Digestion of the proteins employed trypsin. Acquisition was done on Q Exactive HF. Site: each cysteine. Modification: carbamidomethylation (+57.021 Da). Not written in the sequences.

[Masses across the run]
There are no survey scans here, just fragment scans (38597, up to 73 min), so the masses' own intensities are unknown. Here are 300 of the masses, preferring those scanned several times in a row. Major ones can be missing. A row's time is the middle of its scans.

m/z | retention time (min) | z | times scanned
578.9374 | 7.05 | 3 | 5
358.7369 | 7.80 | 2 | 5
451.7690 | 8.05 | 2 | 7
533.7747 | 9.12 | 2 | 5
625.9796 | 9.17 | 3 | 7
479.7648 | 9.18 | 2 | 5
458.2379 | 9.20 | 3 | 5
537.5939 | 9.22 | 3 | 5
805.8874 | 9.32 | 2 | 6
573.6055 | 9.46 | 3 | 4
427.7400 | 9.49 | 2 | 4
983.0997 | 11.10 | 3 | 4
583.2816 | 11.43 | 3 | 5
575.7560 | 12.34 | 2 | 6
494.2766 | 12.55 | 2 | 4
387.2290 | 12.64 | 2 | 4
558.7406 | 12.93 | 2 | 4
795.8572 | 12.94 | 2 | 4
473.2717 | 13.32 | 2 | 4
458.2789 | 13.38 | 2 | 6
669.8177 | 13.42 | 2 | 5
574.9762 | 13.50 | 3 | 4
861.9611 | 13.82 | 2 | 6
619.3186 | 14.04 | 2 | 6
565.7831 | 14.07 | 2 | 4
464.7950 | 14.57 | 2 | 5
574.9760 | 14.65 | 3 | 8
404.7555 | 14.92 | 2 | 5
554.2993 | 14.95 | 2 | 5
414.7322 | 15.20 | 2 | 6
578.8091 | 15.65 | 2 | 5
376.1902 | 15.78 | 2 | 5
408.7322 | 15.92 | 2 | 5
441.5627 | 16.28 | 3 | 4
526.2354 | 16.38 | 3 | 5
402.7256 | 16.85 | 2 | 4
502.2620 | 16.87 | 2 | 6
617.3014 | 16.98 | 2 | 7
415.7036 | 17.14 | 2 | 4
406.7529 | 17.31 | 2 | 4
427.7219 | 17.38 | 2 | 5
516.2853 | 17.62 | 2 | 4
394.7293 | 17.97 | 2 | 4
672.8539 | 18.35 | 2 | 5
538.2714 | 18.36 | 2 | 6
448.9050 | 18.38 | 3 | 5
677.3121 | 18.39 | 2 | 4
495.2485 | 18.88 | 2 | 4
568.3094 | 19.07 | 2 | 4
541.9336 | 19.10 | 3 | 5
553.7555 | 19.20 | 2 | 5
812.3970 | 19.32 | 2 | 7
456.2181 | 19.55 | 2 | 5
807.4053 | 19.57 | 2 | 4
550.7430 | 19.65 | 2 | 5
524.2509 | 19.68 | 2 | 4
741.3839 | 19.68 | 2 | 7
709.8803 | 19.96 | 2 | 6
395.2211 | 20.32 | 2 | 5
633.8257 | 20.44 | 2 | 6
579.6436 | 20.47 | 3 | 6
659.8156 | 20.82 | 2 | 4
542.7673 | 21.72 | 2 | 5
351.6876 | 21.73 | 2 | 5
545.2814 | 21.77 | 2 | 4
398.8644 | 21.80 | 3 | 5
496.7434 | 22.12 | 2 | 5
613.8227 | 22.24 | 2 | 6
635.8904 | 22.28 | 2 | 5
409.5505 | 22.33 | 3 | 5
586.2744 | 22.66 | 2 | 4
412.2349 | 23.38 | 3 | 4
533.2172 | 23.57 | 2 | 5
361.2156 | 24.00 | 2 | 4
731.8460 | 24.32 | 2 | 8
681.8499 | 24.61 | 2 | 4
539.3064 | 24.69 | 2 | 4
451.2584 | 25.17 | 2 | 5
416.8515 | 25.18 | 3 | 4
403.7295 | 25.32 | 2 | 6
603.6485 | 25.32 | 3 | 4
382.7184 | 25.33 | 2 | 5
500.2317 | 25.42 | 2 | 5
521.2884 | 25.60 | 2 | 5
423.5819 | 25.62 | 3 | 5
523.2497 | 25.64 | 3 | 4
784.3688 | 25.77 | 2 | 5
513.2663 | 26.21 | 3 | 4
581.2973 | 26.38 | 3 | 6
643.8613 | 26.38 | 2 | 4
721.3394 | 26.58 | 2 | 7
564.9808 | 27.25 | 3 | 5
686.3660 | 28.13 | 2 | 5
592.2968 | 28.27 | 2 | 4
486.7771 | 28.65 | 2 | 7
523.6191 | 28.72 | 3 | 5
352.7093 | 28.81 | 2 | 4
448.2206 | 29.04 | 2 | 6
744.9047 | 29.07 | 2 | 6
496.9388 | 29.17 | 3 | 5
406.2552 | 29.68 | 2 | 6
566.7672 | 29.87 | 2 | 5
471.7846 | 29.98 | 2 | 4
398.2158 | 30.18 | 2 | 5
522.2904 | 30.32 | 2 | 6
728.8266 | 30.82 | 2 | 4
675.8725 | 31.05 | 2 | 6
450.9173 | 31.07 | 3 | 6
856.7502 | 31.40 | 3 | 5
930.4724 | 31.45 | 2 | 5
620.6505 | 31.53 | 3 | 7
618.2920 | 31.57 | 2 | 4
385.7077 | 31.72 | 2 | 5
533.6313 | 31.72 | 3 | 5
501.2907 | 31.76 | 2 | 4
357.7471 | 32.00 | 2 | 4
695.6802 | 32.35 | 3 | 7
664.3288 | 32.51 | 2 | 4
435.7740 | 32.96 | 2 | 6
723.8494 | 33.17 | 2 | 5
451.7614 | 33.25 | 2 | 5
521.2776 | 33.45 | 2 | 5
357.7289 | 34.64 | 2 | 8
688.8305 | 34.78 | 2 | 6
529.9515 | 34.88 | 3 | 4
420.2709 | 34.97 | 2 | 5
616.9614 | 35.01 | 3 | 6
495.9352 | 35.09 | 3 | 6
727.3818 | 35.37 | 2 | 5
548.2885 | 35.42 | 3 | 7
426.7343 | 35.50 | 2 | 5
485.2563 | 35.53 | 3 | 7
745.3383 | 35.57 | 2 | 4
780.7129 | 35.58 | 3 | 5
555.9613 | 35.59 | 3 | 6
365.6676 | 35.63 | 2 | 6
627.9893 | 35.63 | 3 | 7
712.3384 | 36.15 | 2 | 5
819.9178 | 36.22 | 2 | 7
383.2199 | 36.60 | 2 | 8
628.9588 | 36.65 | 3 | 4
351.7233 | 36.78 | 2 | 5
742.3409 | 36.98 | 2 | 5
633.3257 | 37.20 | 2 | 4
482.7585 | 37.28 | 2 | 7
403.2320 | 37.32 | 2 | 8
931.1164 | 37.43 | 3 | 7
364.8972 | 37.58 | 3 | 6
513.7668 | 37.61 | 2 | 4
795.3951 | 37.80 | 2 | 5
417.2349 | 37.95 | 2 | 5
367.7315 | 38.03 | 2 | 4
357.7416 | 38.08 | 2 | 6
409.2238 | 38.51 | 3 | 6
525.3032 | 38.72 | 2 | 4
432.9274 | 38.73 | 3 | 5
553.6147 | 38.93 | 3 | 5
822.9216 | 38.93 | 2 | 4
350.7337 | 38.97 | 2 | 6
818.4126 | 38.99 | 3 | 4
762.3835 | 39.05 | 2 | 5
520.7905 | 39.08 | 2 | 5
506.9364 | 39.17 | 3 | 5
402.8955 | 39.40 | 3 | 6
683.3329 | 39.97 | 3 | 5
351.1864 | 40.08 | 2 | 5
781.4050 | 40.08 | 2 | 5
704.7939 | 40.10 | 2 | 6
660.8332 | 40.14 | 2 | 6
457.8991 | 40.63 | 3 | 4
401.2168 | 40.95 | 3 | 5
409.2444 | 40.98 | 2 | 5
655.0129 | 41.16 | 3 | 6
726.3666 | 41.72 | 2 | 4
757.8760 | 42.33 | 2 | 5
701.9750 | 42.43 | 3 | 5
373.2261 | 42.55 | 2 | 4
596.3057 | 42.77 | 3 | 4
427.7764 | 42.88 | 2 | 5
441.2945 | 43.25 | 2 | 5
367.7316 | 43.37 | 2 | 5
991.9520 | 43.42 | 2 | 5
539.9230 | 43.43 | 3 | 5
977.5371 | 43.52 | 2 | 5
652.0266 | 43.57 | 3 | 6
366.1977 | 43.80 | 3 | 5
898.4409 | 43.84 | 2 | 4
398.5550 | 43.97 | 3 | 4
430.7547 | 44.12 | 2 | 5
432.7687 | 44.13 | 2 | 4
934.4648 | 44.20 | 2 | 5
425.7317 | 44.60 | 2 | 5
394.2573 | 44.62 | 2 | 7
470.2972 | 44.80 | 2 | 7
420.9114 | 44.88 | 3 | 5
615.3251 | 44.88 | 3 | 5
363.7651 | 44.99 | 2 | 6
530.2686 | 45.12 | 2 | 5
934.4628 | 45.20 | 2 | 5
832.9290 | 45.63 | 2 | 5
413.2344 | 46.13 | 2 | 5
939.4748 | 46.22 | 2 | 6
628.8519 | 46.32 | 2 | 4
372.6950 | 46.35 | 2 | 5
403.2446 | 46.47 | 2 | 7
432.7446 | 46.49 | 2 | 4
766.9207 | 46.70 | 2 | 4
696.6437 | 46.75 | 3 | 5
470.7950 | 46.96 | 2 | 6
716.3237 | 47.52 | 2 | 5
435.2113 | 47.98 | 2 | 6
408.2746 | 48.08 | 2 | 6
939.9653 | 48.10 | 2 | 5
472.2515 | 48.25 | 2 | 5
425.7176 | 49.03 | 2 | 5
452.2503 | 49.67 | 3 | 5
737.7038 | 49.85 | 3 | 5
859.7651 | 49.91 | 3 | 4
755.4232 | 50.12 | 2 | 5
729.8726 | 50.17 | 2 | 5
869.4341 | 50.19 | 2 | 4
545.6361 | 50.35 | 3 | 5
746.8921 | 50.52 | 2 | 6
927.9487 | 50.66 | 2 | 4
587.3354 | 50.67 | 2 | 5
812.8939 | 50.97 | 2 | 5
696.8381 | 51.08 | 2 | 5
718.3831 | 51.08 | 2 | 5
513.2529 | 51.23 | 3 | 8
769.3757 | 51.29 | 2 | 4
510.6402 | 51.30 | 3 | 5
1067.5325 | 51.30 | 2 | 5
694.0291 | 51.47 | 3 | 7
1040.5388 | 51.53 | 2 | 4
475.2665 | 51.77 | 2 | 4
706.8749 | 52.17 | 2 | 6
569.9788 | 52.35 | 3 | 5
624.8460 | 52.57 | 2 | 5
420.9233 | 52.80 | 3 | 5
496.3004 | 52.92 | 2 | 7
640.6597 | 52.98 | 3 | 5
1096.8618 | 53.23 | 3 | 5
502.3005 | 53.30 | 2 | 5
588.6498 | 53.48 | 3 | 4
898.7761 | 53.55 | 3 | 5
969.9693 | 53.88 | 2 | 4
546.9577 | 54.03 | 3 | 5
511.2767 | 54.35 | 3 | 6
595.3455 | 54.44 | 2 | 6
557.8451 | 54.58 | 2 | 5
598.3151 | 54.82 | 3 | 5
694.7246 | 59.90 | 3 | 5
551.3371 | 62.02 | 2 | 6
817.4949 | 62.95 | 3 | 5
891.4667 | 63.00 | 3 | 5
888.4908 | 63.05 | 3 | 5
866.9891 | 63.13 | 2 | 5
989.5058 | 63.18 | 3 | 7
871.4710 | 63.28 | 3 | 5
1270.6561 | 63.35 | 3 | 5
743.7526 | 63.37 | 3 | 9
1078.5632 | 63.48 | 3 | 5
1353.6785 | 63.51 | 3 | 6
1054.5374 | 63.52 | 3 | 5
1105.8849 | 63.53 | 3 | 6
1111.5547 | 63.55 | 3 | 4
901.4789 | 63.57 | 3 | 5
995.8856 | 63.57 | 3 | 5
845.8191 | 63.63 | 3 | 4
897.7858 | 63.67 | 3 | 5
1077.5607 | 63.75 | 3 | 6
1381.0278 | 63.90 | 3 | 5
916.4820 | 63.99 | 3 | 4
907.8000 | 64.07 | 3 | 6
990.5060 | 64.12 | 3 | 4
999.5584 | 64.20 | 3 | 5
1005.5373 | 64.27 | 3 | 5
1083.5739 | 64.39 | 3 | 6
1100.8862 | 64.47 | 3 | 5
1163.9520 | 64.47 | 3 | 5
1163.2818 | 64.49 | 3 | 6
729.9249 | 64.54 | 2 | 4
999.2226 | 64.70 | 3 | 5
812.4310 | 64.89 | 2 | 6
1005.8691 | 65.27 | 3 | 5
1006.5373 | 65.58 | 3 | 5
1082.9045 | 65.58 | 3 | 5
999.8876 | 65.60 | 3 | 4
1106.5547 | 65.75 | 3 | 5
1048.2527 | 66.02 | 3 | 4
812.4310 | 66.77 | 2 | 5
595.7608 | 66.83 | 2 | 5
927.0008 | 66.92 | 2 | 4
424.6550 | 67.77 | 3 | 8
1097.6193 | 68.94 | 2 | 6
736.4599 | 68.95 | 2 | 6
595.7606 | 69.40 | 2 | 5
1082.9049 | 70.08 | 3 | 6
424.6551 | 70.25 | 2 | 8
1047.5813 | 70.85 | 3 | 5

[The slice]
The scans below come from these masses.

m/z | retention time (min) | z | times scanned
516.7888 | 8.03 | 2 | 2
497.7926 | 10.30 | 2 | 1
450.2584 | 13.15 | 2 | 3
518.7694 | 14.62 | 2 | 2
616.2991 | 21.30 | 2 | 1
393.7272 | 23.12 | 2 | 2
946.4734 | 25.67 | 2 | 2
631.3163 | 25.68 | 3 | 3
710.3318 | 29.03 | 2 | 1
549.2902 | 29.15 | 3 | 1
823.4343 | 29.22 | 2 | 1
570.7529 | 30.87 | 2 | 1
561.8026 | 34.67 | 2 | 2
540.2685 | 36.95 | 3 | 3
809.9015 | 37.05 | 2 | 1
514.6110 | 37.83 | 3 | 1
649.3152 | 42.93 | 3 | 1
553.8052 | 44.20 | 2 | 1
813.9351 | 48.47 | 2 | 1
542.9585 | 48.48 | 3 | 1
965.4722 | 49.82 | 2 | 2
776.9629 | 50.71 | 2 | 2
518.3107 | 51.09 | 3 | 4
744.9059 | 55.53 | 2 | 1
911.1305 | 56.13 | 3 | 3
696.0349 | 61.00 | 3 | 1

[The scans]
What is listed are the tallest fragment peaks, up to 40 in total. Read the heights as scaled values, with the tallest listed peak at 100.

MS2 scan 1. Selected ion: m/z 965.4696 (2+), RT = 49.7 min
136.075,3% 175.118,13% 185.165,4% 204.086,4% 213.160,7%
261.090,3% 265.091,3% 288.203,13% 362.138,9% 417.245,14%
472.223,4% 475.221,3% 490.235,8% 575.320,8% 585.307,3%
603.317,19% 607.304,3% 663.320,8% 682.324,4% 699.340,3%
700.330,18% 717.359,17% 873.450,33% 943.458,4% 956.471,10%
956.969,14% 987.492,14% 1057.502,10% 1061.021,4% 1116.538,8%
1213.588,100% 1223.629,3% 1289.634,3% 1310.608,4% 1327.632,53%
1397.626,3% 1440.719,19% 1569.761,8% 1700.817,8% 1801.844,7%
Proposed sequence: KTMEINPENPIMDELR (confidence 0.99)
Assignments: 175.118 [y1] | 261.090 [ME internal] | 288.203 [y2] | 362.138 [TME internal] | 417.245 [y3] | 475.221 [TMEI internal] | 490.235 [b4] | 575.320 [a5] | 585.307 [b5-H2O] | 603.317 [b5] | 607.304 [y10++] | 663.320 [y5] | 682.324 [PENPIM internal] | 699.340 [PIMDEL internal] | 700.330 [b6-NH3] | 717.359 [b6] | 873.450 [y7] | 943.458 [b8] | 956.471 [parent-H2O++] | 956.969 [parent-NH3++] | 987.492 [y8] | 1057.502 [b9] | 1116.538 [y9] | 1213.588 [y10] | 1310.608 [y11-NH3] | 1327.632 [y11] | 1440.719 [y12] | 1569.761 [y13] | 1700.817 [y14] | 1801.844 [y15]

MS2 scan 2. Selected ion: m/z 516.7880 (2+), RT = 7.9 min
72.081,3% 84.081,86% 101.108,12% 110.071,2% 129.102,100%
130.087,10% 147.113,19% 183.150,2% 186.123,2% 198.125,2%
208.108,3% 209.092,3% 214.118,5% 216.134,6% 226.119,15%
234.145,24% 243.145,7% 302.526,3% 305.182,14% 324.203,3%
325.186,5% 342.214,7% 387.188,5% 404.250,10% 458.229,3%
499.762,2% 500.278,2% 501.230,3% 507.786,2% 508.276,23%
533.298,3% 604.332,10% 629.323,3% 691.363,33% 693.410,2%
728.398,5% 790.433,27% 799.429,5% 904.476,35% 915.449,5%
Proposed sequence: KNVSAEVASK (confidence 0.99)
Assignments: 72.081 [V immonium] | 84.081 [K-NH3 immonium] | 101.108 [a1] | 129.102 [y1-H2O] | 130.087 [y1-NH3] | 147.113 [y1] | 186.123 [NV-CO internal] | 214.118 [NV internal] | 216.134 [y2-H2O] | 226.119 [b2-NH3] | 234.145 [y2] | 243.145 [b2] | 305.182 [y3] | 324.203 [b3-H2O] | 325.186 [b3-NH3] | 342.214 [b3] | 387.188 [VSAE internal] | 404.250 [y4] | 500.278 [b5] | 507.786 [parent-H2O++] | 508.276 [parent-NH3++] | 533.298 [y5] | 604.332 [y6] | 629.323 [b6] | 691.363 [y7] | 728.398 [b7] | 790.433 [y8] | 799.429 [b8] | 904.476 [y9]

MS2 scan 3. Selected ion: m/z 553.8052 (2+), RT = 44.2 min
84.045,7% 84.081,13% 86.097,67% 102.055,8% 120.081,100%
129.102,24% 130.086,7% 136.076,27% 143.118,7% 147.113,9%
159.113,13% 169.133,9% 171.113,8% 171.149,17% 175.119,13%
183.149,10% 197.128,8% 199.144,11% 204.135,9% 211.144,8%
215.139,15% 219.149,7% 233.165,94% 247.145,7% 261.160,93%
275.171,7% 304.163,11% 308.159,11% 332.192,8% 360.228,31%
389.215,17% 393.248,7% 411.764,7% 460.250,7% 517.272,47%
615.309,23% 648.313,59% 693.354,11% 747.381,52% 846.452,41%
Proposed sequence: LFVVMGAGGAGK (confidence 0.99)
Assignments: 84.081 [K-NH3 immonium] | 86.097 [L/I immonium] | 120.081 [F immonium] | 129.102 [y1-H2O] | 130.086 [y1-NH3] | 147.113 [y1] | 171.149 [VV-CO internal] | 199.144 [VV internal] | 204.135 [y2] | 219.149 [FV-CO internal] | 233.165 [a2] | 247.145 [FV internal] | 261.160 [b2] | 275.171 [y3] | 332.192 [y4] | 360.228 [b3] | 389.215 [y5] | 460.250 [y6] | 517.272 [y7] | 648.313 [y8] | 747.381 [y9] | 846.452 [y10]

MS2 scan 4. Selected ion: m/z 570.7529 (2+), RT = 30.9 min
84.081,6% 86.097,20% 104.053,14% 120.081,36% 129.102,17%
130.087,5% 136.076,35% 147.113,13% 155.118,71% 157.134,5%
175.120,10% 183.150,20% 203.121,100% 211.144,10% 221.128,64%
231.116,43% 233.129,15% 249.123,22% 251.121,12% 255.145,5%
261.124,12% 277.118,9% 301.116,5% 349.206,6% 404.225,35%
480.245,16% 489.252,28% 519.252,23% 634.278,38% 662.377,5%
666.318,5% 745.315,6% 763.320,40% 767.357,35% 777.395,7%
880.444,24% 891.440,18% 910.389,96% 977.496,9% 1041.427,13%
Proposed sequence: VMFEDDGTAR (confidence 0.99)
Assignments: 104.053 [M immonium] | 120.081 [F immonium] | 175.120 [y1] | 203.121 [a2] | 231.116 [b2] | 249.123 [FE-CO internal] | 251.121 [y5-H2O++] | 277.118 [FE internal] | 404.225 [y4] | 519.252 [y5] | 634.278 [y6] | 745.315 [y7-H2O] | 763.320 [y7] | 910.389 [y8] | 1041.427 [y9]

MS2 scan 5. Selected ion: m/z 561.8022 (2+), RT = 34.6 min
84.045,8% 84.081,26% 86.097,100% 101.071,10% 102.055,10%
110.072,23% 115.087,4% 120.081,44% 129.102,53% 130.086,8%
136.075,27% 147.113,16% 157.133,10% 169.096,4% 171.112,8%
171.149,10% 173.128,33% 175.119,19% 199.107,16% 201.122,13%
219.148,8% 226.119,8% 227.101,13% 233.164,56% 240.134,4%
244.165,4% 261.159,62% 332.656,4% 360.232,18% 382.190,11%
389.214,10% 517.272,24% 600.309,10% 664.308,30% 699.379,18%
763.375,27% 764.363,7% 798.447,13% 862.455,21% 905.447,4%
Compared with scan 3, the neutral mass is about 15.99 Da heavier. Shared peaks include that scan's b2, b3, y1, y5 and y7. Moved by the same mass: scan 3's y8 to 664.308, y9 to 763.375, y10 to 862.455.
Proposed sequence: LFVVM(ox)GAGGAGK (confidence 0.99)
Assignments: 84.081 [K-NH3 immonium] | 86.097 [L/I immonium] | 120.081 [F immonium] | 129.102 [y1-H2O] | 130.086 [y1-NH3] | 147.113 [y1] | 233.164 [a2] | 261.159 [b2] | 332.656 [y8++] | 360.232 [b3] | 382.190 [y9++] | 389.214 [y5] | 517.272 [y7] | 600.309 [y8-CH4SO] | 664.308 [y8] | 699.379 [y9-CH4SO] | 763.375 [y9] | 798.447 [y10-CH4SO] | 862.455 [y10]

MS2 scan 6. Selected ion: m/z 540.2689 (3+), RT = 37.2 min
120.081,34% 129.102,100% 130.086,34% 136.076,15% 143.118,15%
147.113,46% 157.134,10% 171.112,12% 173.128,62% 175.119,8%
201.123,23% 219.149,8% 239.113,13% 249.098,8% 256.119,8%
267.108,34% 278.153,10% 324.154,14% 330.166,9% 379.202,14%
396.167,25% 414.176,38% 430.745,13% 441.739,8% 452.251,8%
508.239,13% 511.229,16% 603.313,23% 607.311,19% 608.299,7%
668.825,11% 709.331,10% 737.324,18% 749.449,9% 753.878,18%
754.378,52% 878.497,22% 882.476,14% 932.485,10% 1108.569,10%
Proposed sequence: HEFPPEKFVETMK (confidence 0.99)
Assignments: 120.081 [F immonium] | 129.102 [y1-H2O] | 130.086 [y1-NH3] | 147.113 [y1] | 239.113 [a2] | 249.098 [b2-H2O] | 256.119 [b4++] | 267.108 [b2] | 278.153 [y2] | 324.154 [PPE internal] | 330.166 [VET internal] | 379.202 [y3] | 396.167 [b3-H2O] | 414.176 [b3] | 441.739 [y7++] | 452.251 [PPEK internal] | 508.239 [y4] | 511.229 [b4] | 603.313 [y10++] | 607.311 [y5] | 709.331 [a6] | 737.324 [b6] | 754.378 [y6] | 882.476 [y7] | 1108.569 [y9]

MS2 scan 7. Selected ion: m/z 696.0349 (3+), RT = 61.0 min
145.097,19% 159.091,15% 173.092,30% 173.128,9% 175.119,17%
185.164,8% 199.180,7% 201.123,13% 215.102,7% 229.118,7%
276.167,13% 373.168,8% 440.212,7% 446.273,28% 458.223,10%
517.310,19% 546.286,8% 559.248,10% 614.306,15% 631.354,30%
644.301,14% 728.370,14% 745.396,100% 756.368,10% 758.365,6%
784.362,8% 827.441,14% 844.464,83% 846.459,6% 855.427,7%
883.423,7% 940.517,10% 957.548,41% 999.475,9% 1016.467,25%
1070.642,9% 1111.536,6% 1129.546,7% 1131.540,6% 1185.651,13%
Proposed sequence: AAVDTWGTIDVLVNNAGITR (confidence 0.90)
Assignments: 159.091 [W immonium] | 175.119 [y1] | 201.123 [ID-CO internal] | 215.102 [VD internal] | 229.118 [ID internal] | 276.167 [y2] | 440.212 [b5-H2O] | 446.273 [y4] | 458.223 [b5] | 517.310 [y5] | 631.354 [y6] | 644.301 [b6] | 728.370 [y7-NH3] | 745.396 [y7] | 784.362 [b8-H2O] | 827.441 [y8-NH3] | 844.464 [y8] | 940.517 [y9-NH3] | 957.548 [y9] | 1111.536 [b11-H2O] | 1129.546 [b11]

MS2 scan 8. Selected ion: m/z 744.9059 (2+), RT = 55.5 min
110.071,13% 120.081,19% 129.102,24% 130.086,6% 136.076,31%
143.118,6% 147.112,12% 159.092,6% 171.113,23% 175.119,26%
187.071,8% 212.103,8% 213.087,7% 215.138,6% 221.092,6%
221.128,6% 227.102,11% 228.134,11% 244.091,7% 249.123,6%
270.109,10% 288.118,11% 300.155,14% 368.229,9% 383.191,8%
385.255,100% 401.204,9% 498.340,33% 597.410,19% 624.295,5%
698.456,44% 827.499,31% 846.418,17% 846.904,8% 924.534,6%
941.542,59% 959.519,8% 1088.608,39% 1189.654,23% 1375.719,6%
Proposed sequence: LGETFNETVIPLR (confidence 0.99)
Assignments: 120.081 [F immonium] | 143.118 [a2] | 171.113 [b2] | 175.119 [y1] | 187.071 [GE internal] | 221.128 [TF-CO internal] | 244.091 [NE internal] | 249.123 [TF internal] | 270.109 [GET-H2O internal] | 288.118 [GET internal] | 300.155 [b3] | 368.229 [y3-NH3] | 383.191 [b4-H2O] | 385.255 [y3] | 401.204 [b4] | 498.340 [y4] | 597.410 [y5] | 698.456 [y6] | 827.499 [y7] | 941.542 [y8] | 1088.608 [y9] | 1189.654 [y10] | 1375.719 [y12]

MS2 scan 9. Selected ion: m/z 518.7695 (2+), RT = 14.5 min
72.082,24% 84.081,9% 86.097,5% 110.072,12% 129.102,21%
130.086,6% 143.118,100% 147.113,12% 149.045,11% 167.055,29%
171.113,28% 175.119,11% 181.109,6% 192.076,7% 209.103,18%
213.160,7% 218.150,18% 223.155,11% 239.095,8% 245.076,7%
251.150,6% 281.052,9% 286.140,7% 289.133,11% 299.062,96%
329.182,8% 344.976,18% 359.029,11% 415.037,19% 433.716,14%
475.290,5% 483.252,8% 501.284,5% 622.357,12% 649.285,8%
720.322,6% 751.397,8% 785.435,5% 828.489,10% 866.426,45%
Proposed sequence: AVDEFKEAK (confidence 0.99)
Assignments: 72.082 [V immonium] | 84.081 [K-NH3 immonium] | 129.102 [y1-H2O] | 130.086 [y1-NH3] | 143.118 [a2] | 147.113 [y1] | 171.113 [b2] | 218.150 [y2] | 245.076 [DE internal] | 286.140 [b3] | 329.182 [y3-H2O] | 433.716 [y7++] | 475.290 [y4] | 483.252 [y8++] | 622.357 [y5] | 751.397 [y6] | 866.426 [y7]

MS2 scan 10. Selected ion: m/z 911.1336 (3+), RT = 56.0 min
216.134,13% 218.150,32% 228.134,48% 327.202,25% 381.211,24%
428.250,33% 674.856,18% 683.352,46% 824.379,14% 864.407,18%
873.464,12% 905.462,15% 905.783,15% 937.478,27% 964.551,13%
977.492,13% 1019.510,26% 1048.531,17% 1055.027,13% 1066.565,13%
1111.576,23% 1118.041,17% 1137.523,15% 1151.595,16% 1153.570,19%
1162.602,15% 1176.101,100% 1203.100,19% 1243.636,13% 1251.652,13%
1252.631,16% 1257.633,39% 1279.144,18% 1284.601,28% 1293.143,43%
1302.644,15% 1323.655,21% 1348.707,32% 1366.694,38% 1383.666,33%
Proposed sequence: LNVVAPWREWDITGREDAIEYAK (confidence 0.99)
Assignments: 218.150 [y2] | 228.134 [b2] | 327.202 [b3] | 381.211 [y3] | 674.856 [b11-H2O++] | 683.352 [y12++] | 905.462 [parent-NH3+++] | 1019.510 [b17++] | 1055.027 [b18++] | 1111.576 [b19++] | 1118.041 [y18++] | 1153.570 [y19++] | 1176.101 [b20++] | 1203.100 [y20++] | 1243.636 [y21-H2O++] | 1251.652 [b10] | 1252.631 [y11] | 1257.633 [b21++] | 1293.143 [b22++] | 1366.694 [b11]

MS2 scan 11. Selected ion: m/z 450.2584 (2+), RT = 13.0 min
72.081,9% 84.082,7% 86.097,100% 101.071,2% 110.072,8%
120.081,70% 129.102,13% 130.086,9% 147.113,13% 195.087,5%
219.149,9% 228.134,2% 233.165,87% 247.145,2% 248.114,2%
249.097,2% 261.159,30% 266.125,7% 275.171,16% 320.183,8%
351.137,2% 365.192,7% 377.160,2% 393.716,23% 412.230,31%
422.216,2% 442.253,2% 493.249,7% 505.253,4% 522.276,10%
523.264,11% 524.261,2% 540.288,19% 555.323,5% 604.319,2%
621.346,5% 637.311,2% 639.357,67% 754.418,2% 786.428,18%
Proposed sequence: LFVQHGAK (confidence 0.99)
Assignments: 72.081 [V immonium] | 84.082 [K-NH3 immonium] | 86.097 [L/I immonium] | 101.071 [Q immonium] | 110.072 [H immonium] | 120.081 [F immonium] | 129.102 [y1-H2O] | 130.086 [y1-NH3] | 147.113 [y1] | 195.087 [HG internal] | 219.149 [FV-CO internal] | 228.134 [VQ internal] | 233.165 [a2] | 247.145 [FV internal] | 261.159 [b2] | 266.125 [QH internal] | 275.171 [y3] | 320.183 [y6++] | 365.192 [VQH internal] | 393.716 [y7++] | 412.230 [y4] | 422.216 [VQHG internal] | 523.264 [y5-NH3] | 540.288 [y5] | 639.357 [y6] | 786.428 [y7]

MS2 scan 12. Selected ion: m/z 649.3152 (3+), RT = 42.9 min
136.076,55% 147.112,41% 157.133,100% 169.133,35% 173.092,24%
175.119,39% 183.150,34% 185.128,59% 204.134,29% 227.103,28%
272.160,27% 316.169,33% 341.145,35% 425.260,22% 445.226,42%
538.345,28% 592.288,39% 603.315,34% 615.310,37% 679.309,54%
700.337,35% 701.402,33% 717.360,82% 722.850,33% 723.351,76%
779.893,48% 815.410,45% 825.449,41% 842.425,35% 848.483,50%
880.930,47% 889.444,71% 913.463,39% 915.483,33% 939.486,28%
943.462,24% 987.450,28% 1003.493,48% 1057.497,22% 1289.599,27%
Relative to scan 1, this peptide measures about 16.00 Da heavier. The peaks in common include scan 1's b5, b6, b8, b9 and y1. Shifted by that mass: that scan's y5 to 679.309, y7 to 889.444, y8 to 1003.493.
Proposed sequence: KTMEINPENPIM(ox)DELR (confidence 0.90)
Assignments: 175.119 [y1] | 341.145 [NPE internal] | 445.226 [y7++] | 603.315 [b5] | 615.310 [y5-CH4SO] | 679.309 [y5] | 700.337 [b6-NH3] | 717.360 [b6] | 825.449 [y7-CH4SO] | 889.444 [y7] | 939.486 [y8-CH4SO] | 943.462 [b8] | 1003.493 [y8] | 1057.497 [b9]

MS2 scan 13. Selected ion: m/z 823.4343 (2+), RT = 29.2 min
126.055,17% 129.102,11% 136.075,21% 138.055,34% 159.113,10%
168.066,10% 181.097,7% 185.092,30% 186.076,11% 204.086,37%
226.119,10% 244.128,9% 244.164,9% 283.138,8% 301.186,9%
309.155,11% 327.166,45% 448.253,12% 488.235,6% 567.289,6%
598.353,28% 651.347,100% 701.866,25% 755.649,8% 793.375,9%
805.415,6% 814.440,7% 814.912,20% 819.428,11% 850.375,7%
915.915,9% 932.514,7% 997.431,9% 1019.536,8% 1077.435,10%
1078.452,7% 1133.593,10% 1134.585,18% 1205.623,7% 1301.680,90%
Proposed sequence: AATATPNSLNKEFGPK (confidence 0.85); alternatively AATTAPNSLNKEFGPK (confidence 0.15)
Two adjacent residues could be the other way round.
Assignments (top candidate): 129.102 [y1-H2O] | 226.119 [b3-H2O] | 244.128 [b3] | 244.164 [y2] | 301.186 [y3] | 448.253 [y4] | 701.866 [y13++] | 814.912 [parent-NH3++] | 819.428 [y7] | 932.514 [y8] | 1133.593 [y10]

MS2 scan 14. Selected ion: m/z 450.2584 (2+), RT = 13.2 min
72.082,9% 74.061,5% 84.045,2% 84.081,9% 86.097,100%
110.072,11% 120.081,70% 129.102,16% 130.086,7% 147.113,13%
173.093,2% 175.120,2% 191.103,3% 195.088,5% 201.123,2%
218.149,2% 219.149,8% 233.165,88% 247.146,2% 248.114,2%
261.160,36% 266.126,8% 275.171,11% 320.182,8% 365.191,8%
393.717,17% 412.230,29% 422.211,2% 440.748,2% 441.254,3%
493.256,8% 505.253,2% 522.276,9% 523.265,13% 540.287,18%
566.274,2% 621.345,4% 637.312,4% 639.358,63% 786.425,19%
Same precursor as scan 11 and at about the same time. Recurring here: scan 11's y1, y3, y4, y5, y6, y6++, y7 and y7++.
Proposed sequence: LFVQHGAK (confidence 0.99)
Assignments: 72.082 [V immonium] | 84.045 [Q-NH3 immonium] | 84.081 [K-NH3 immonium] | 86.097 [L/I immonium] | 110.072 [H immonium] | 120.081 [F immonium] | 129.102 [y1-H2O] | 130.086 [y1-NH3] | 147.113 [y1] | 195.088 [HG internal] | 201.123 [y2-NH3] | 218.149 [y2] | 219.149 [FV-CO internal] | 233.165 [a2] | 247.146 [FV internal] | 261.160 [b2] | 266.126 [QH internal] | 275.171 [y3] | 320.182 [y6++] | 365.191 [VQH internal] | 393.717 [y7++] | 412.230 [y4] | 441.254 [parent-H2O++] | 523.265 [y5-NH3] | 540.287 [y5] | 639.358 [y6] | 786.425 [y7]

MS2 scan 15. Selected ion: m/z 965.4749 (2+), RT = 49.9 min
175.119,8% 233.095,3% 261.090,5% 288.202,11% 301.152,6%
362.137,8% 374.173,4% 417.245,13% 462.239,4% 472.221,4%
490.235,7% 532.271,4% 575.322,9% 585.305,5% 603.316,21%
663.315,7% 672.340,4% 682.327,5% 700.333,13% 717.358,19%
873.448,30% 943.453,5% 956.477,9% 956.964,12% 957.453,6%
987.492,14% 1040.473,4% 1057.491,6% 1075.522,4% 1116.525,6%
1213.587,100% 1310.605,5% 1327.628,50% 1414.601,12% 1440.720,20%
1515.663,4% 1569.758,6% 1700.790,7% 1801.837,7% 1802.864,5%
The same precursor as scan 1 and at about the same time. The peaks in common include that scan's y8, y9, y10, y11, y12, y13, y14 and y15.
Proposed sequence: KTMEINPENPIMDELR (confidence 0.99)
Assignments: 175.119 [y1] | 233.095 [TM internal] | 261.090 [ME internal] | 288.202 [y2] | 362.137 [TME internal] | 374.173 [MEI internal] | 417.245 [y3] | 462.239 [a4] | 472.221 [b4-H2O] | 490.235 [b4] | 532.271 [y4] | 575.322 [a5] | 585.305 [b5-H2O] | 603.316 [b5] | 663.315 [y5] | 700.333 [b6-NH3] | 717.358 [b6] | 873.448 [y7] | 943.453 [b8] | 956.964 [parent-NH3++] | 987.492 [y8] | 1040.473 [b9-NH3] | 1057.491 [b9] | 1116.525 [y9] | 1213.587 [y10] | 1310.605 [y11-NH3] | 1327.628 [y11] | 1440.720 [y12] | 1569.758 [y13] | 1700.790 [y14] | 1801.837 [y15]

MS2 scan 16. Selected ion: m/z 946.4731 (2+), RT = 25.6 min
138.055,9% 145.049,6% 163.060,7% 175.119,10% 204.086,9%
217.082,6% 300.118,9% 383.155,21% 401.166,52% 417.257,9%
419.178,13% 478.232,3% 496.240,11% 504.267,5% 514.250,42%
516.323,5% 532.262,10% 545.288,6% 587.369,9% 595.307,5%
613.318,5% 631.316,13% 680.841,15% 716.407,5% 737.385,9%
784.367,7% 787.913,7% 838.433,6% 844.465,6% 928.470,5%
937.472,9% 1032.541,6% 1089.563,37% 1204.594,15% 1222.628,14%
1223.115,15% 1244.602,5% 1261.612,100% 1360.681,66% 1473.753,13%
Proposed sequence: DTTTIVGDGSTQEAVNKR (confidence 0.99)
Assignments: 175.119 [y1] | 217.082 [b2] | 300.118 [b3-H2O] | 401.166 [b4-H2O] | 417.257 [y3] | 419.178 [b4] | 504.267 [a5] | 514.250 [b5-H2O] | 516.323 [y4] | 532.262 [b5] | 545.288 [y10++] | 587.369 [y5] | 613.318 [b6-H2O] | 631.316 [y12++] | 680.841 [y13++] | 716.407 [y6] | 737.385 [y14++] | 787.913 [y15++] | 838.433 [y16++] | 844.465 [y7] | 937.472 [parent-H2O++] | 1032.541 [y9] | 1089.563 [y10] | 1204.594 [y11] | 1244.602 [y12-NH3] | 1261.612 [y12] | 1360.681 [y13] | 1473.753 [y14]

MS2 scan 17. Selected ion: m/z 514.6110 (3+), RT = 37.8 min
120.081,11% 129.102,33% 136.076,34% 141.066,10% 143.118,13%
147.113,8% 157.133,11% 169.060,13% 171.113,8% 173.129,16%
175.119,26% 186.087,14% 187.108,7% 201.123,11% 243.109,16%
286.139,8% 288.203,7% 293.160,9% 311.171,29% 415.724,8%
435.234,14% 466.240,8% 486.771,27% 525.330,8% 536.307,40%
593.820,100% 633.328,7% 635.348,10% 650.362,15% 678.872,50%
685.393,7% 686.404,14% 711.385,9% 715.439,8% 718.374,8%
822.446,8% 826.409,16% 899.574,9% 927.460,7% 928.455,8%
Proposed sequence: no peptide assigned

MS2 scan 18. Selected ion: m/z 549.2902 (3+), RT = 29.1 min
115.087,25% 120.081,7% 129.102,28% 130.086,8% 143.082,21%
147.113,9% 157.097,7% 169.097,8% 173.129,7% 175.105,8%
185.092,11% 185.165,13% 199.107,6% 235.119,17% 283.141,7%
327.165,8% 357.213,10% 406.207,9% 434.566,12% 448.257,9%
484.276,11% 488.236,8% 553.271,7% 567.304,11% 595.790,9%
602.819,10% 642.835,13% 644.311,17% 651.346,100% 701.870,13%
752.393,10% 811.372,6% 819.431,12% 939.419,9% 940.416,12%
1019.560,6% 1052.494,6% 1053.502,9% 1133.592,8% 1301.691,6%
The same neutral mass as scan 13, at another charge and at about the same time. Recurring here: that scan's y4, y7, y10 and y13++.
Proposed sequence: AATATPNSLNKEFGPK (confidence 0.85); alternatively AATTAPNSLNKEFGPK (confidence 0.05)
Two adjacent residues could be the other way round.
Assignments (top candidate): 115.087 [a2] | 120.081 [F immonium] | 129.102 [y1-H2O] | 130.086 [y1-NH3] | 143.082 [b2] | 147.113 [y1] | 448.257 [y4] | 567.304 [y10++] | 701.870 [y13++] | 752.393 [y14++] | 819.431 [y7] | 1019.560 [y9] | 1133.592 [y10]

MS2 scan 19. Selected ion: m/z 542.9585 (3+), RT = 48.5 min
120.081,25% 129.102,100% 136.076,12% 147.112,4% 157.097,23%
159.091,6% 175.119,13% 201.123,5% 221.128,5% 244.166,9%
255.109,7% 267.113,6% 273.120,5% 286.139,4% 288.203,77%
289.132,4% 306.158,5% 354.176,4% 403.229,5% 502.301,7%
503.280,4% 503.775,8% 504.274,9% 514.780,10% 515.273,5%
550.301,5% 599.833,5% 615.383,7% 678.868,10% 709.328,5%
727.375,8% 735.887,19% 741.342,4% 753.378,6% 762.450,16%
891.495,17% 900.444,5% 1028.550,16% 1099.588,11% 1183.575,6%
Proposed sequence: GVNGTVAHEFIVDLR (confidence 0.99)
Assignments: 120.081 [F immonium] | 129.102 [a2] | 157.097 [b2] | 175.119 [y1] | 201.123 [TV internal] | 255.109 [NGT-H2O internal] | 273.120 [NGT internal] | 288.203 [y2] | 403.229 [y3] | 502.301 [y4] | 514.780 [y8++] | 550.301 [y9++] | 599.833 [y10++] | 615.383 [y5] | 678.868 [y12++] | 727.375 [y13-NH3++] | 735.887 [y13++] | 762.450 [y6] | 891.495 [y7] | 1028.550 [y8] | 1099.588 [y9]

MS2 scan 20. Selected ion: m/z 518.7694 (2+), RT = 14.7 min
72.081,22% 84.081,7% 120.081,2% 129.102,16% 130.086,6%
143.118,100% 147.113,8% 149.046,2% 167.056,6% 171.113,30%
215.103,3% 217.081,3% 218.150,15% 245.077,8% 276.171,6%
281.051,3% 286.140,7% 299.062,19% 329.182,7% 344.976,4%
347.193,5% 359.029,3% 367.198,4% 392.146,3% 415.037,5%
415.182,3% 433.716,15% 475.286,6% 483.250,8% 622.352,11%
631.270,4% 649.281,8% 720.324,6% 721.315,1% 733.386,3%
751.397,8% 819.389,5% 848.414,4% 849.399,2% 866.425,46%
Same precursor as scan 9 and at about the same time. Shared peaks include scan 9's y1, y2, y4, y5, y6, y7, y7++ and y8++.
Proposed sequence: AVDEFKEAK (confidence 0.99)
Assignments: 72.081 [V immonium] | 84.081 [K-NH3 immonium] | 120.081 [F immonium] | 129.102 [y1-H2O] | 130.086 [y1-NH3] | 143.118 [a2] | 147.113 [y1] | 171.113 [b2] | 215.103 [VD internal] | 217.081 [DE-CO internal] | 218.150 [y2] | 245.077 [DE internal] | 276.171 [FK internal] | 286.140 [b3] | 329.182 [y3-H2O] | 347.193 [y3] | 367.198 [y6-H2O++] | 392.146 [DEF internal] | 415.182 [b4] | 433.716 [y7++] | 475.286 [y4] | 483.250 [y8++] | 622.352 [y5] | 733.386 [y6-H2O] | 751.397 [y6] | 819.389 [b7] | 848.414 [y7-H2O] | 849.399 [y7-NH3] | 866.425 [y7]

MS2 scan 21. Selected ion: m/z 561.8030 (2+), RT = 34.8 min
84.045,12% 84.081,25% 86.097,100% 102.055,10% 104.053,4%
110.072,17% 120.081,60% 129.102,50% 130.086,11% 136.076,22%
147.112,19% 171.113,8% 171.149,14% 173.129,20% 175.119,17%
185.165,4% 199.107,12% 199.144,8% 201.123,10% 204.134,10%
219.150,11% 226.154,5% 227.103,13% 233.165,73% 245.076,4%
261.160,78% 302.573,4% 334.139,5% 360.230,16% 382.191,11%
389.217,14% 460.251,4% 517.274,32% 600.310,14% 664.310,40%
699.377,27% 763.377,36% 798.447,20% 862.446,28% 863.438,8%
The same precursor as scan 5 and at about the same time. Shared peaks include that scan's b3, y1, y5, y7, y8, y9, y9++ and y10.
Proposed sequence: LFVVM(ox)GAGGAGK (confidence 0.99)
Assignments: 84.081 [K-NH3 immonium] | 86.097 [L/I immonium] | 104.053 [M immonium] | 120.081 [F immonium] | 129.102 [y1-H2O] | 130.086 [y1-NH3] | 147.112 [y1] | 171.149 [VV-CO internal] | 199.144 [VV internal] | 204.134 [y2] | 233.165 [a2] | 261.160 [b2] | 360.230 [b3] | 382.191 [y9++] | 389.217 [y5] | 460.251 [y6] | 517.274 [y7] | 600.310 [y8-CH4SO] | 664.310 [y8] | 699.377 [y9-CH4SO] | 763.377 [y9] | 798.447 [y10-CH4SO] | 862.446 [y10]

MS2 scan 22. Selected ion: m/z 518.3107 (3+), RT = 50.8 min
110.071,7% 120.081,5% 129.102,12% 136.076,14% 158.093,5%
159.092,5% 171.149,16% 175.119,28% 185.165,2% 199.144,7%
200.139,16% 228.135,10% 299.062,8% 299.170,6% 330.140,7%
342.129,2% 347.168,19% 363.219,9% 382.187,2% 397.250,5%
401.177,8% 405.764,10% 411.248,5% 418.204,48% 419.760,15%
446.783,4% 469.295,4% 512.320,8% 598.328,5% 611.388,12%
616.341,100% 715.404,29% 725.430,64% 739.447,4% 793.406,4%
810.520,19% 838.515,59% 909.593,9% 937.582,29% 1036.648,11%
Proposed sequence: LRELVNLVVVAGDR (confidence 0.99)
Assignments: 158.093 [y1-NH3] | 171.149 [VV-CO internal] | 175.119 [y1] | 199.144 [VV internal] | 200.139 [NL-CO internal] | 228.135 [NL internal] | 330.140 [y3-NH3] | 347.168 [y3] | 363.219 [b6++] | 401.177 [y4-NH3] | 411.248 [b7-NH3++] | 418.204 [y4] | 419.760 [b7++] | 469.295 [b8++] | 512.320 [b4] | 598.328 [y6-H2O] | 611.388 [b5] | 616.341 [y6] | 715.404 [y7] | 725.430 [b6] | 810.520 [a7] | 838.515 [b7] | 909.593 [a8] | 937.582 [b8] | 1036.648 [b9]

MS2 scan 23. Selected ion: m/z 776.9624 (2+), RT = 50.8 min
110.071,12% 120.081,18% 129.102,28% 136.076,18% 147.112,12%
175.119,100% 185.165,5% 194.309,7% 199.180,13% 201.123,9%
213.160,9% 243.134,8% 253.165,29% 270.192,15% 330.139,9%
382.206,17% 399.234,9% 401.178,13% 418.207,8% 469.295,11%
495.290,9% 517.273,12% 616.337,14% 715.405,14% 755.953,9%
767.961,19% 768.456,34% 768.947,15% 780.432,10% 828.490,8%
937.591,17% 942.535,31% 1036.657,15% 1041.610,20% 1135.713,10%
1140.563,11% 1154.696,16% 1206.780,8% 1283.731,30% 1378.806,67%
Same neutral mass as scan 22, in a different charge state and at about the same time. Shared peaks include scan 22's b8, b8++, b9, y1, y4, y6 and y7.
Proposed sequence: LRELVNLVVVAGDR (confidence 0.99)
Assignments: 175.119 [y1] | 185.165 [LV-CO internal] | 213.160 [LV internal] | 243.134 [EL internal] | 253.165 [b2-NH3] | 270.192 [b2] | 330.139 [y3-NH3] | 382.206 [b3-NH3] | 399.234 [b3] | 401.178 [y4-NH3] | 418.207 [y4] | 469.295 [b8++] | 495.290 [b4-NH3] | 517.273 [y5] | 616.337 [y6] | 715.405 [y7] | 767.961 [parent-H2O++] | 768.456 [parent-NH3++] | 828.490 [y8] | 937.591 [b8] | 942.535 [y9] | 1036.657 [b9] | 1041.610 [y10] | 1135.713 [b10] | 1154.696 [y11] | 1206.780 [b11] | 1283.731 [y12] | 1378.806 [b13]

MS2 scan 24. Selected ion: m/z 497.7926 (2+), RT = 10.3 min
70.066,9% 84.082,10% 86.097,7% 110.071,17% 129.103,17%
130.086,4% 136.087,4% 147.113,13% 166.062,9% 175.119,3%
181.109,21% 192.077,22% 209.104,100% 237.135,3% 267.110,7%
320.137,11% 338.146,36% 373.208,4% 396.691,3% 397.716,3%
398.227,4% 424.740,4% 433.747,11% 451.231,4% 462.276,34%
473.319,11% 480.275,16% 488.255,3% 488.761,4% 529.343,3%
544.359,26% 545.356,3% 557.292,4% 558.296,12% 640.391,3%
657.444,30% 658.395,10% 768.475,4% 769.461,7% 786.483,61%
Proposed sequence: AHEIAGLRK (confidence 0.95)
Assignments: 84.082 [K-NH3 immonium] | 86.097 [L/I immonium] | 110.071 [H immonium] | 129.103 [y1-H2O] | 130.086 [y1-NH3] | 147.113 [y1] | 181.109 [a2] | 209.104 [b2] | 267.110 [HE internal] | 320.137 [b3-H2O] | 338.146 [b3] | 424.740 [b8++] | 451.231 [b4] | 462.276 [y8++] | 473.319 [y4] | 544.359 [y5] | 657.444 [y6] | 768.475 [y7-H2O] | 769.461 [y7-NH3] | 786.483 [y7]

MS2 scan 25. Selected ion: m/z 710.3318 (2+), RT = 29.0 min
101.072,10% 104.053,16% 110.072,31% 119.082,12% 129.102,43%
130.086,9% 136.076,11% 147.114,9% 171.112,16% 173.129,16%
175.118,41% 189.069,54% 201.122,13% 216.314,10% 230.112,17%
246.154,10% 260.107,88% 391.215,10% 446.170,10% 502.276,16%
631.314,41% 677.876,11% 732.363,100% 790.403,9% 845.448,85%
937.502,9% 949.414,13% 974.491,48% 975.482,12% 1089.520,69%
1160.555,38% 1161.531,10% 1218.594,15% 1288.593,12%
Proposed sequence: MGAADELTEQQAR (confidence 0.99)
Assignments: 101.072 [Q immonium] | 104.053 [M immonium] | 175.118 [y1] | 189.069 [b2] | 246.154 [y2] | 260.107 [b3] | 446.170 [b5] | 502.276 [y4] | 631.314 [y5] | 732.363 [y6] | 845.448 [y7] | 974.491 [y8] | 1089.520 [y9] | 1160.555 [y10] | 1288.593 [y12]

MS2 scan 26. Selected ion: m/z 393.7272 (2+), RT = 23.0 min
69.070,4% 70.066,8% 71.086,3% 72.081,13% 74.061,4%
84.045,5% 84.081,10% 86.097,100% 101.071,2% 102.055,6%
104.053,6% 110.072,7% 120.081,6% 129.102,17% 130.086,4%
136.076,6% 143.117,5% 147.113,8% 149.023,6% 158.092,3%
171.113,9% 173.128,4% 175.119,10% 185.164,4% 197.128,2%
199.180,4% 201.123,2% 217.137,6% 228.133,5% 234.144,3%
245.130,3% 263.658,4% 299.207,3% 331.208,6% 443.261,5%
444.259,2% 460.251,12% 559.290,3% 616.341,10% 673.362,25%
Proposed sequence: IGGVEVGR (confidence 0.98)
Assignments: 72.081 [V immonium] | 84.045 [E-H2O immonium] | 86.097 [L/I immonium] | 102.055 [E immonium] | 143.117 [a2] | 158.092 [y1-NH3] | 171.113 [b2] | 175.119 [y1] | 228.133 [b3] | 331.208 [y3] | 460.251 [y4] | 616.341 [y6] | 673.362 [y7]

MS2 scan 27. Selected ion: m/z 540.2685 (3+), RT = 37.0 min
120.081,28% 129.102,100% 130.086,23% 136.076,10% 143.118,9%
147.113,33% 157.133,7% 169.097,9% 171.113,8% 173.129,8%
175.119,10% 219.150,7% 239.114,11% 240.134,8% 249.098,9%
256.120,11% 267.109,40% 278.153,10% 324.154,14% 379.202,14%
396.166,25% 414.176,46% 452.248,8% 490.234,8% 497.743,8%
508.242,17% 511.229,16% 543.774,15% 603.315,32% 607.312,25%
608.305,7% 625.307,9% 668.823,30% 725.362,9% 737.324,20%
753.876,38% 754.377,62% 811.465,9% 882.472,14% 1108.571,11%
Same precursor as scan 6 and at about the same time. The peaks in common include that scan's y2, y3, y4, y5, y6, y7, y9 and y10++.
Proposed sequence: HEFPPEKFVETMK (confidence 0.99)
Assignments: 120.081 [F immonium] | 129.102 [y1-H2O] | 130.086 [y1-NH3] | 147.113 [y1] | 239.114 [a2] | 249.098 [b2-H2O] | 256.120 [b4++] | 267.109 [b2] | 278.153 [y2] | 324.154 [PPE internal] | 379.202 [y3] | 396.166 [b3-H2O] | 414.176 [b3] | 452.248 [PPEK internal] | 490.234 [y4-H2O] | 497.743 [b8-H2O++] | 508.242 [y4] | 511.229 [b4] | 603.315 [y10++] | 607.312 [y5] | 737.324 [b6] | 754.377 [y6] | 882.472 [y7] | 1108.571 [y9]

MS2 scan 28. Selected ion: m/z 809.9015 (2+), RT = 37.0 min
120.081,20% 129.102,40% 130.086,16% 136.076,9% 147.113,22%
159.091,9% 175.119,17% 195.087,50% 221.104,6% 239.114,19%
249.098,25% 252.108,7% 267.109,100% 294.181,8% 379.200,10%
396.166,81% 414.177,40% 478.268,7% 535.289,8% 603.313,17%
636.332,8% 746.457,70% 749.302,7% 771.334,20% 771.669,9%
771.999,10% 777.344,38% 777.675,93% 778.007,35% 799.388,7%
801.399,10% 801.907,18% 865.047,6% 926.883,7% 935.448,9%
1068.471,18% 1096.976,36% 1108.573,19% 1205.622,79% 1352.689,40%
The same neutral mass as scan 6, at another charge and at about the same time. The peaks in common include that scan's b2, b3, y1, y3, y9 and y10++.
Proposed sequence: HEFPPEKFVETMK (confidence 0.90)
Assignments: 120.081 [F immonium] | 129.102 [y1-H2O] | 130.086 [y1-NH3] | 147.113 [y1] | 239.114 [a2] | 249.098 [b2-H2O] | 267.109 [b2] | 379.200 [y3] | 396.166 [b3-H2O] | 414.177 [b3] | 603.313 [y10++] | 1108.573 [y9] | 1205.622 [y10] | 1352.689 [y11]

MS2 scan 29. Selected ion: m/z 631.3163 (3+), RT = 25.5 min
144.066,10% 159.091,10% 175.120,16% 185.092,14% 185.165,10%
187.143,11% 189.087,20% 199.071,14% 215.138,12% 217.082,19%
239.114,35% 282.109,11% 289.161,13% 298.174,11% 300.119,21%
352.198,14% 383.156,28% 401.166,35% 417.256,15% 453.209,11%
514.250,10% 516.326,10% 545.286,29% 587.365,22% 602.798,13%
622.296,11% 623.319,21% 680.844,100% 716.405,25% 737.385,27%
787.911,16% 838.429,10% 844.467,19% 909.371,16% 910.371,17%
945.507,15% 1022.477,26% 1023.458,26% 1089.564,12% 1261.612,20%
The same neutral mass as scan 16, in a different charge state and at about the same time. Shared peaks include scan 16's y7, y10, y10++, y12, y13++, y14++, y15++ and y16++.
Proposed sequence: DTTTIVGDGSTQEAVNKR (confidence 0.99)
Assignments: 175.120 [y1] | 187.143 [TI-CO internal] | 189.087 [a2] | 199.071 [b2-H2O] | 215.138 [TI internal] | 217.082 [b2] | 300.119 [b3-H2O] | 401.166 [b4-H2O] | 417.256 [y3] | 514.250 [b5-H2O] | 516.326 [y4] | 545.286 [y10++] | 587.365 [y5] | 602.798 [y11++] | 680.844 [y13++] | 716.405 [y6] | 737.385 [y14++] | 787.911 [y15++] | 838.429 [y16++] | 844.467 [y7] | 945.507 [y8] | 1089.564 [y10] | 1261.612 [y12]

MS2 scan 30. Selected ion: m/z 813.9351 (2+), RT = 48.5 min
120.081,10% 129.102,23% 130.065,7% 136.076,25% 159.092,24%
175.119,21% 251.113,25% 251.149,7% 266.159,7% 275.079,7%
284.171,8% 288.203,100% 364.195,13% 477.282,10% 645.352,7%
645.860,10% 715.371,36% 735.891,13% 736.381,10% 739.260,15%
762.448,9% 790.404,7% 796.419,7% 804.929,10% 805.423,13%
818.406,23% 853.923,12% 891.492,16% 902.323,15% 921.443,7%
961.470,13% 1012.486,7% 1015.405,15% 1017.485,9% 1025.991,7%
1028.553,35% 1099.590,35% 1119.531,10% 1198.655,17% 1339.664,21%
Same neutral mass as scan 19, in a different charge state and at about the same time. The peaks in common include that scan's y1, y2, y6, y7, y8, y9 and y13++.
Proposed sequence: GVNGTVAHEFIVDLR (confidence 0.99)
Assignments: 120.081 [F immonium] | 129.102 [a2] | 175.119 [y1] | 288.203 [y2] | 735.891 [y13++] | 736.381 [b8] | 762.448 [y6] | 804.929 [parent-H2O++] | 805.423 [parent-NH3++] | 891.492 [y7] | 1012.486 [b10] | 1028.553 [y8] | 1099.590 [y9] | 1198.655 [y10] | 1339.664 [b13]

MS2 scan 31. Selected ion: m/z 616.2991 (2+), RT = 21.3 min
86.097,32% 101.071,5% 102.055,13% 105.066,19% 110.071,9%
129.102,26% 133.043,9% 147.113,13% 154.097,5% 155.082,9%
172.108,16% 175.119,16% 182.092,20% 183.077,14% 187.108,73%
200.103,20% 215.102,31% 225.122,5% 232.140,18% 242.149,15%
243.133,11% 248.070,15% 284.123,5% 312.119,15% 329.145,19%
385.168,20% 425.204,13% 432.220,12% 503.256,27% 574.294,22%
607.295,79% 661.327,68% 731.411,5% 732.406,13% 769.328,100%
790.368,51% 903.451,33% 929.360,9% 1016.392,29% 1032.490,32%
Proposed sequence: QAELESAAAEGR (confidence 0.99)
Assignments: 86.097 [L/I immonium] | 101.071 [a1] | 102.055 [E immonium] | 172.108 [a2] | 175.119 [y1] | 182.092 [b2-H2O] | 183.077 [b2-NH3] | 200.103 [b2] | 225.122 [EL-H2O internal] | 232.140 [y2] | 243.133 [EL internal] | 312.119 [b3-NH3] | 329.145 [b3] | 425.204 [b4-NH3] | 432.220 [y4] | 503.256 [y5] | 574.294 [y6] | 607.295 [parent-H2O++] | 661.327 [y7] | 790.368 [y8] | 903.451 [y9] | 1032.490 [y10]

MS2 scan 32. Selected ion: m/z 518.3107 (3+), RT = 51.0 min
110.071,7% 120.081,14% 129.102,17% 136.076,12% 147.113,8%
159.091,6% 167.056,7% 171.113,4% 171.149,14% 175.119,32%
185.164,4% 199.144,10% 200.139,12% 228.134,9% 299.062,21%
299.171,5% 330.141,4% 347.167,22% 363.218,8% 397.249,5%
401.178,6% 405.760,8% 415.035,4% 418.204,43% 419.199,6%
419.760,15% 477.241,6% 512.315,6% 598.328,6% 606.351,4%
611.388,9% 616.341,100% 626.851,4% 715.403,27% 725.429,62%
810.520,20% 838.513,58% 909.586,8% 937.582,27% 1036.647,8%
The same precursor as scan 22 and at about the same time. The peaks in common include scan 22's b7++, b8, b9, y1, y3, y4, y6 and y7.
Proposed sequence: LRELVNLVVVAGDR (confidence 0.99)
Assignments: 171.113 [VA internal] | 171.149 [VV-CO internal] | 175.119 [y1] | 199.144 [VV internal] | 200.139 [NL-CO internal] | 228.134 [NL internal] | 330.141 [y3-NH3] | 347.167 [y3] | 363.218 [b6++] | 401.178 [y4-NH3] | 418.204 [y4] | 419.760 [b7++] | 512.315 [b4] | 598.328 [y6-H2O] | 611.388 [b5] | 616.341 [y6] | 715.403 [y7] | 725.429 [b6] | 810.520 [a7] | 838.513 [b7] | 909.586 [a8] | 937.582 [b8] | 1036.647 [b9]

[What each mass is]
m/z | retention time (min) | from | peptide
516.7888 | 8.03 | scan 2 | KNVSAEVASK
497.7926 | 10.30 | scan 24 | AHEIAGLRK
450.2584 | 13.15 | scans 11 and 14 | LFVQHGAK
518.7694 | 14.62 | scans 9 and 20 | AVDEFKEAK
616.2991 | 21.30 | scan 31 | QAELESAAAEGR
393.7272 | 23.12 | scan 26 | IGGVEVGR
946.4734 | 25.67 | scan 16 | DTTTIVGDGSTQEAVNKR
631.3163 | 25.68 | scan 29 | DTTTIVGDGSTQEAVNKR
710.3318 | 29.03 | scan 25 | MGAADELTEQQAR
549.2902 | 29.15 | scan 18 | AATATPNSLNKEFGPK
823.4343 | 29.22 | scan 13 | AATATPNSLNKEFGPK
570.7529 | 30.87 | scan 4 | VMFEDDGTAR
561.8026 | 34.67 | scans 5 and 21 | LFVVM(ox)GAGGAGK
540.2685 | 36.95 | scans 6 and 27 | HEFPPEKFVETMK
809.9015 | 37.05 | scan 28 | HEFPPEKFVETMK
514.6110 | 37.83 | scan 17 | unknown
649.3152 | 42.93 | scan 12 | KTMEINPENPIM(ox)DELR
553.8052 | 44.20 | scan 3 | LFVVMGAGGAGK
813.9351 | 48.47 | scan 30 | GVNGTVAHEFIVDLR
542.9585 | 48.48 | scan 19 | GVNGTVAHEFIVDLR
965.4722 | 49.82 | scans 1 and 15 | KTMEINPENPIMDELR
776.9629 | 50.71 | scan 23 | LRELVNLVVVAGDR
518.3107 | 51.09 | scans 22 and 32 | LRELVNLVVVAGDR
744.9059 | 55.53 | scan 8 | LGETFNETVIPLR
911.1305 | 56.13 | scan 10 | LNVVAPWREWDITGREDAIEYAK
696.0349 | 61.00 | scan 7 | AAVDTWGTIDVLVNNAGITR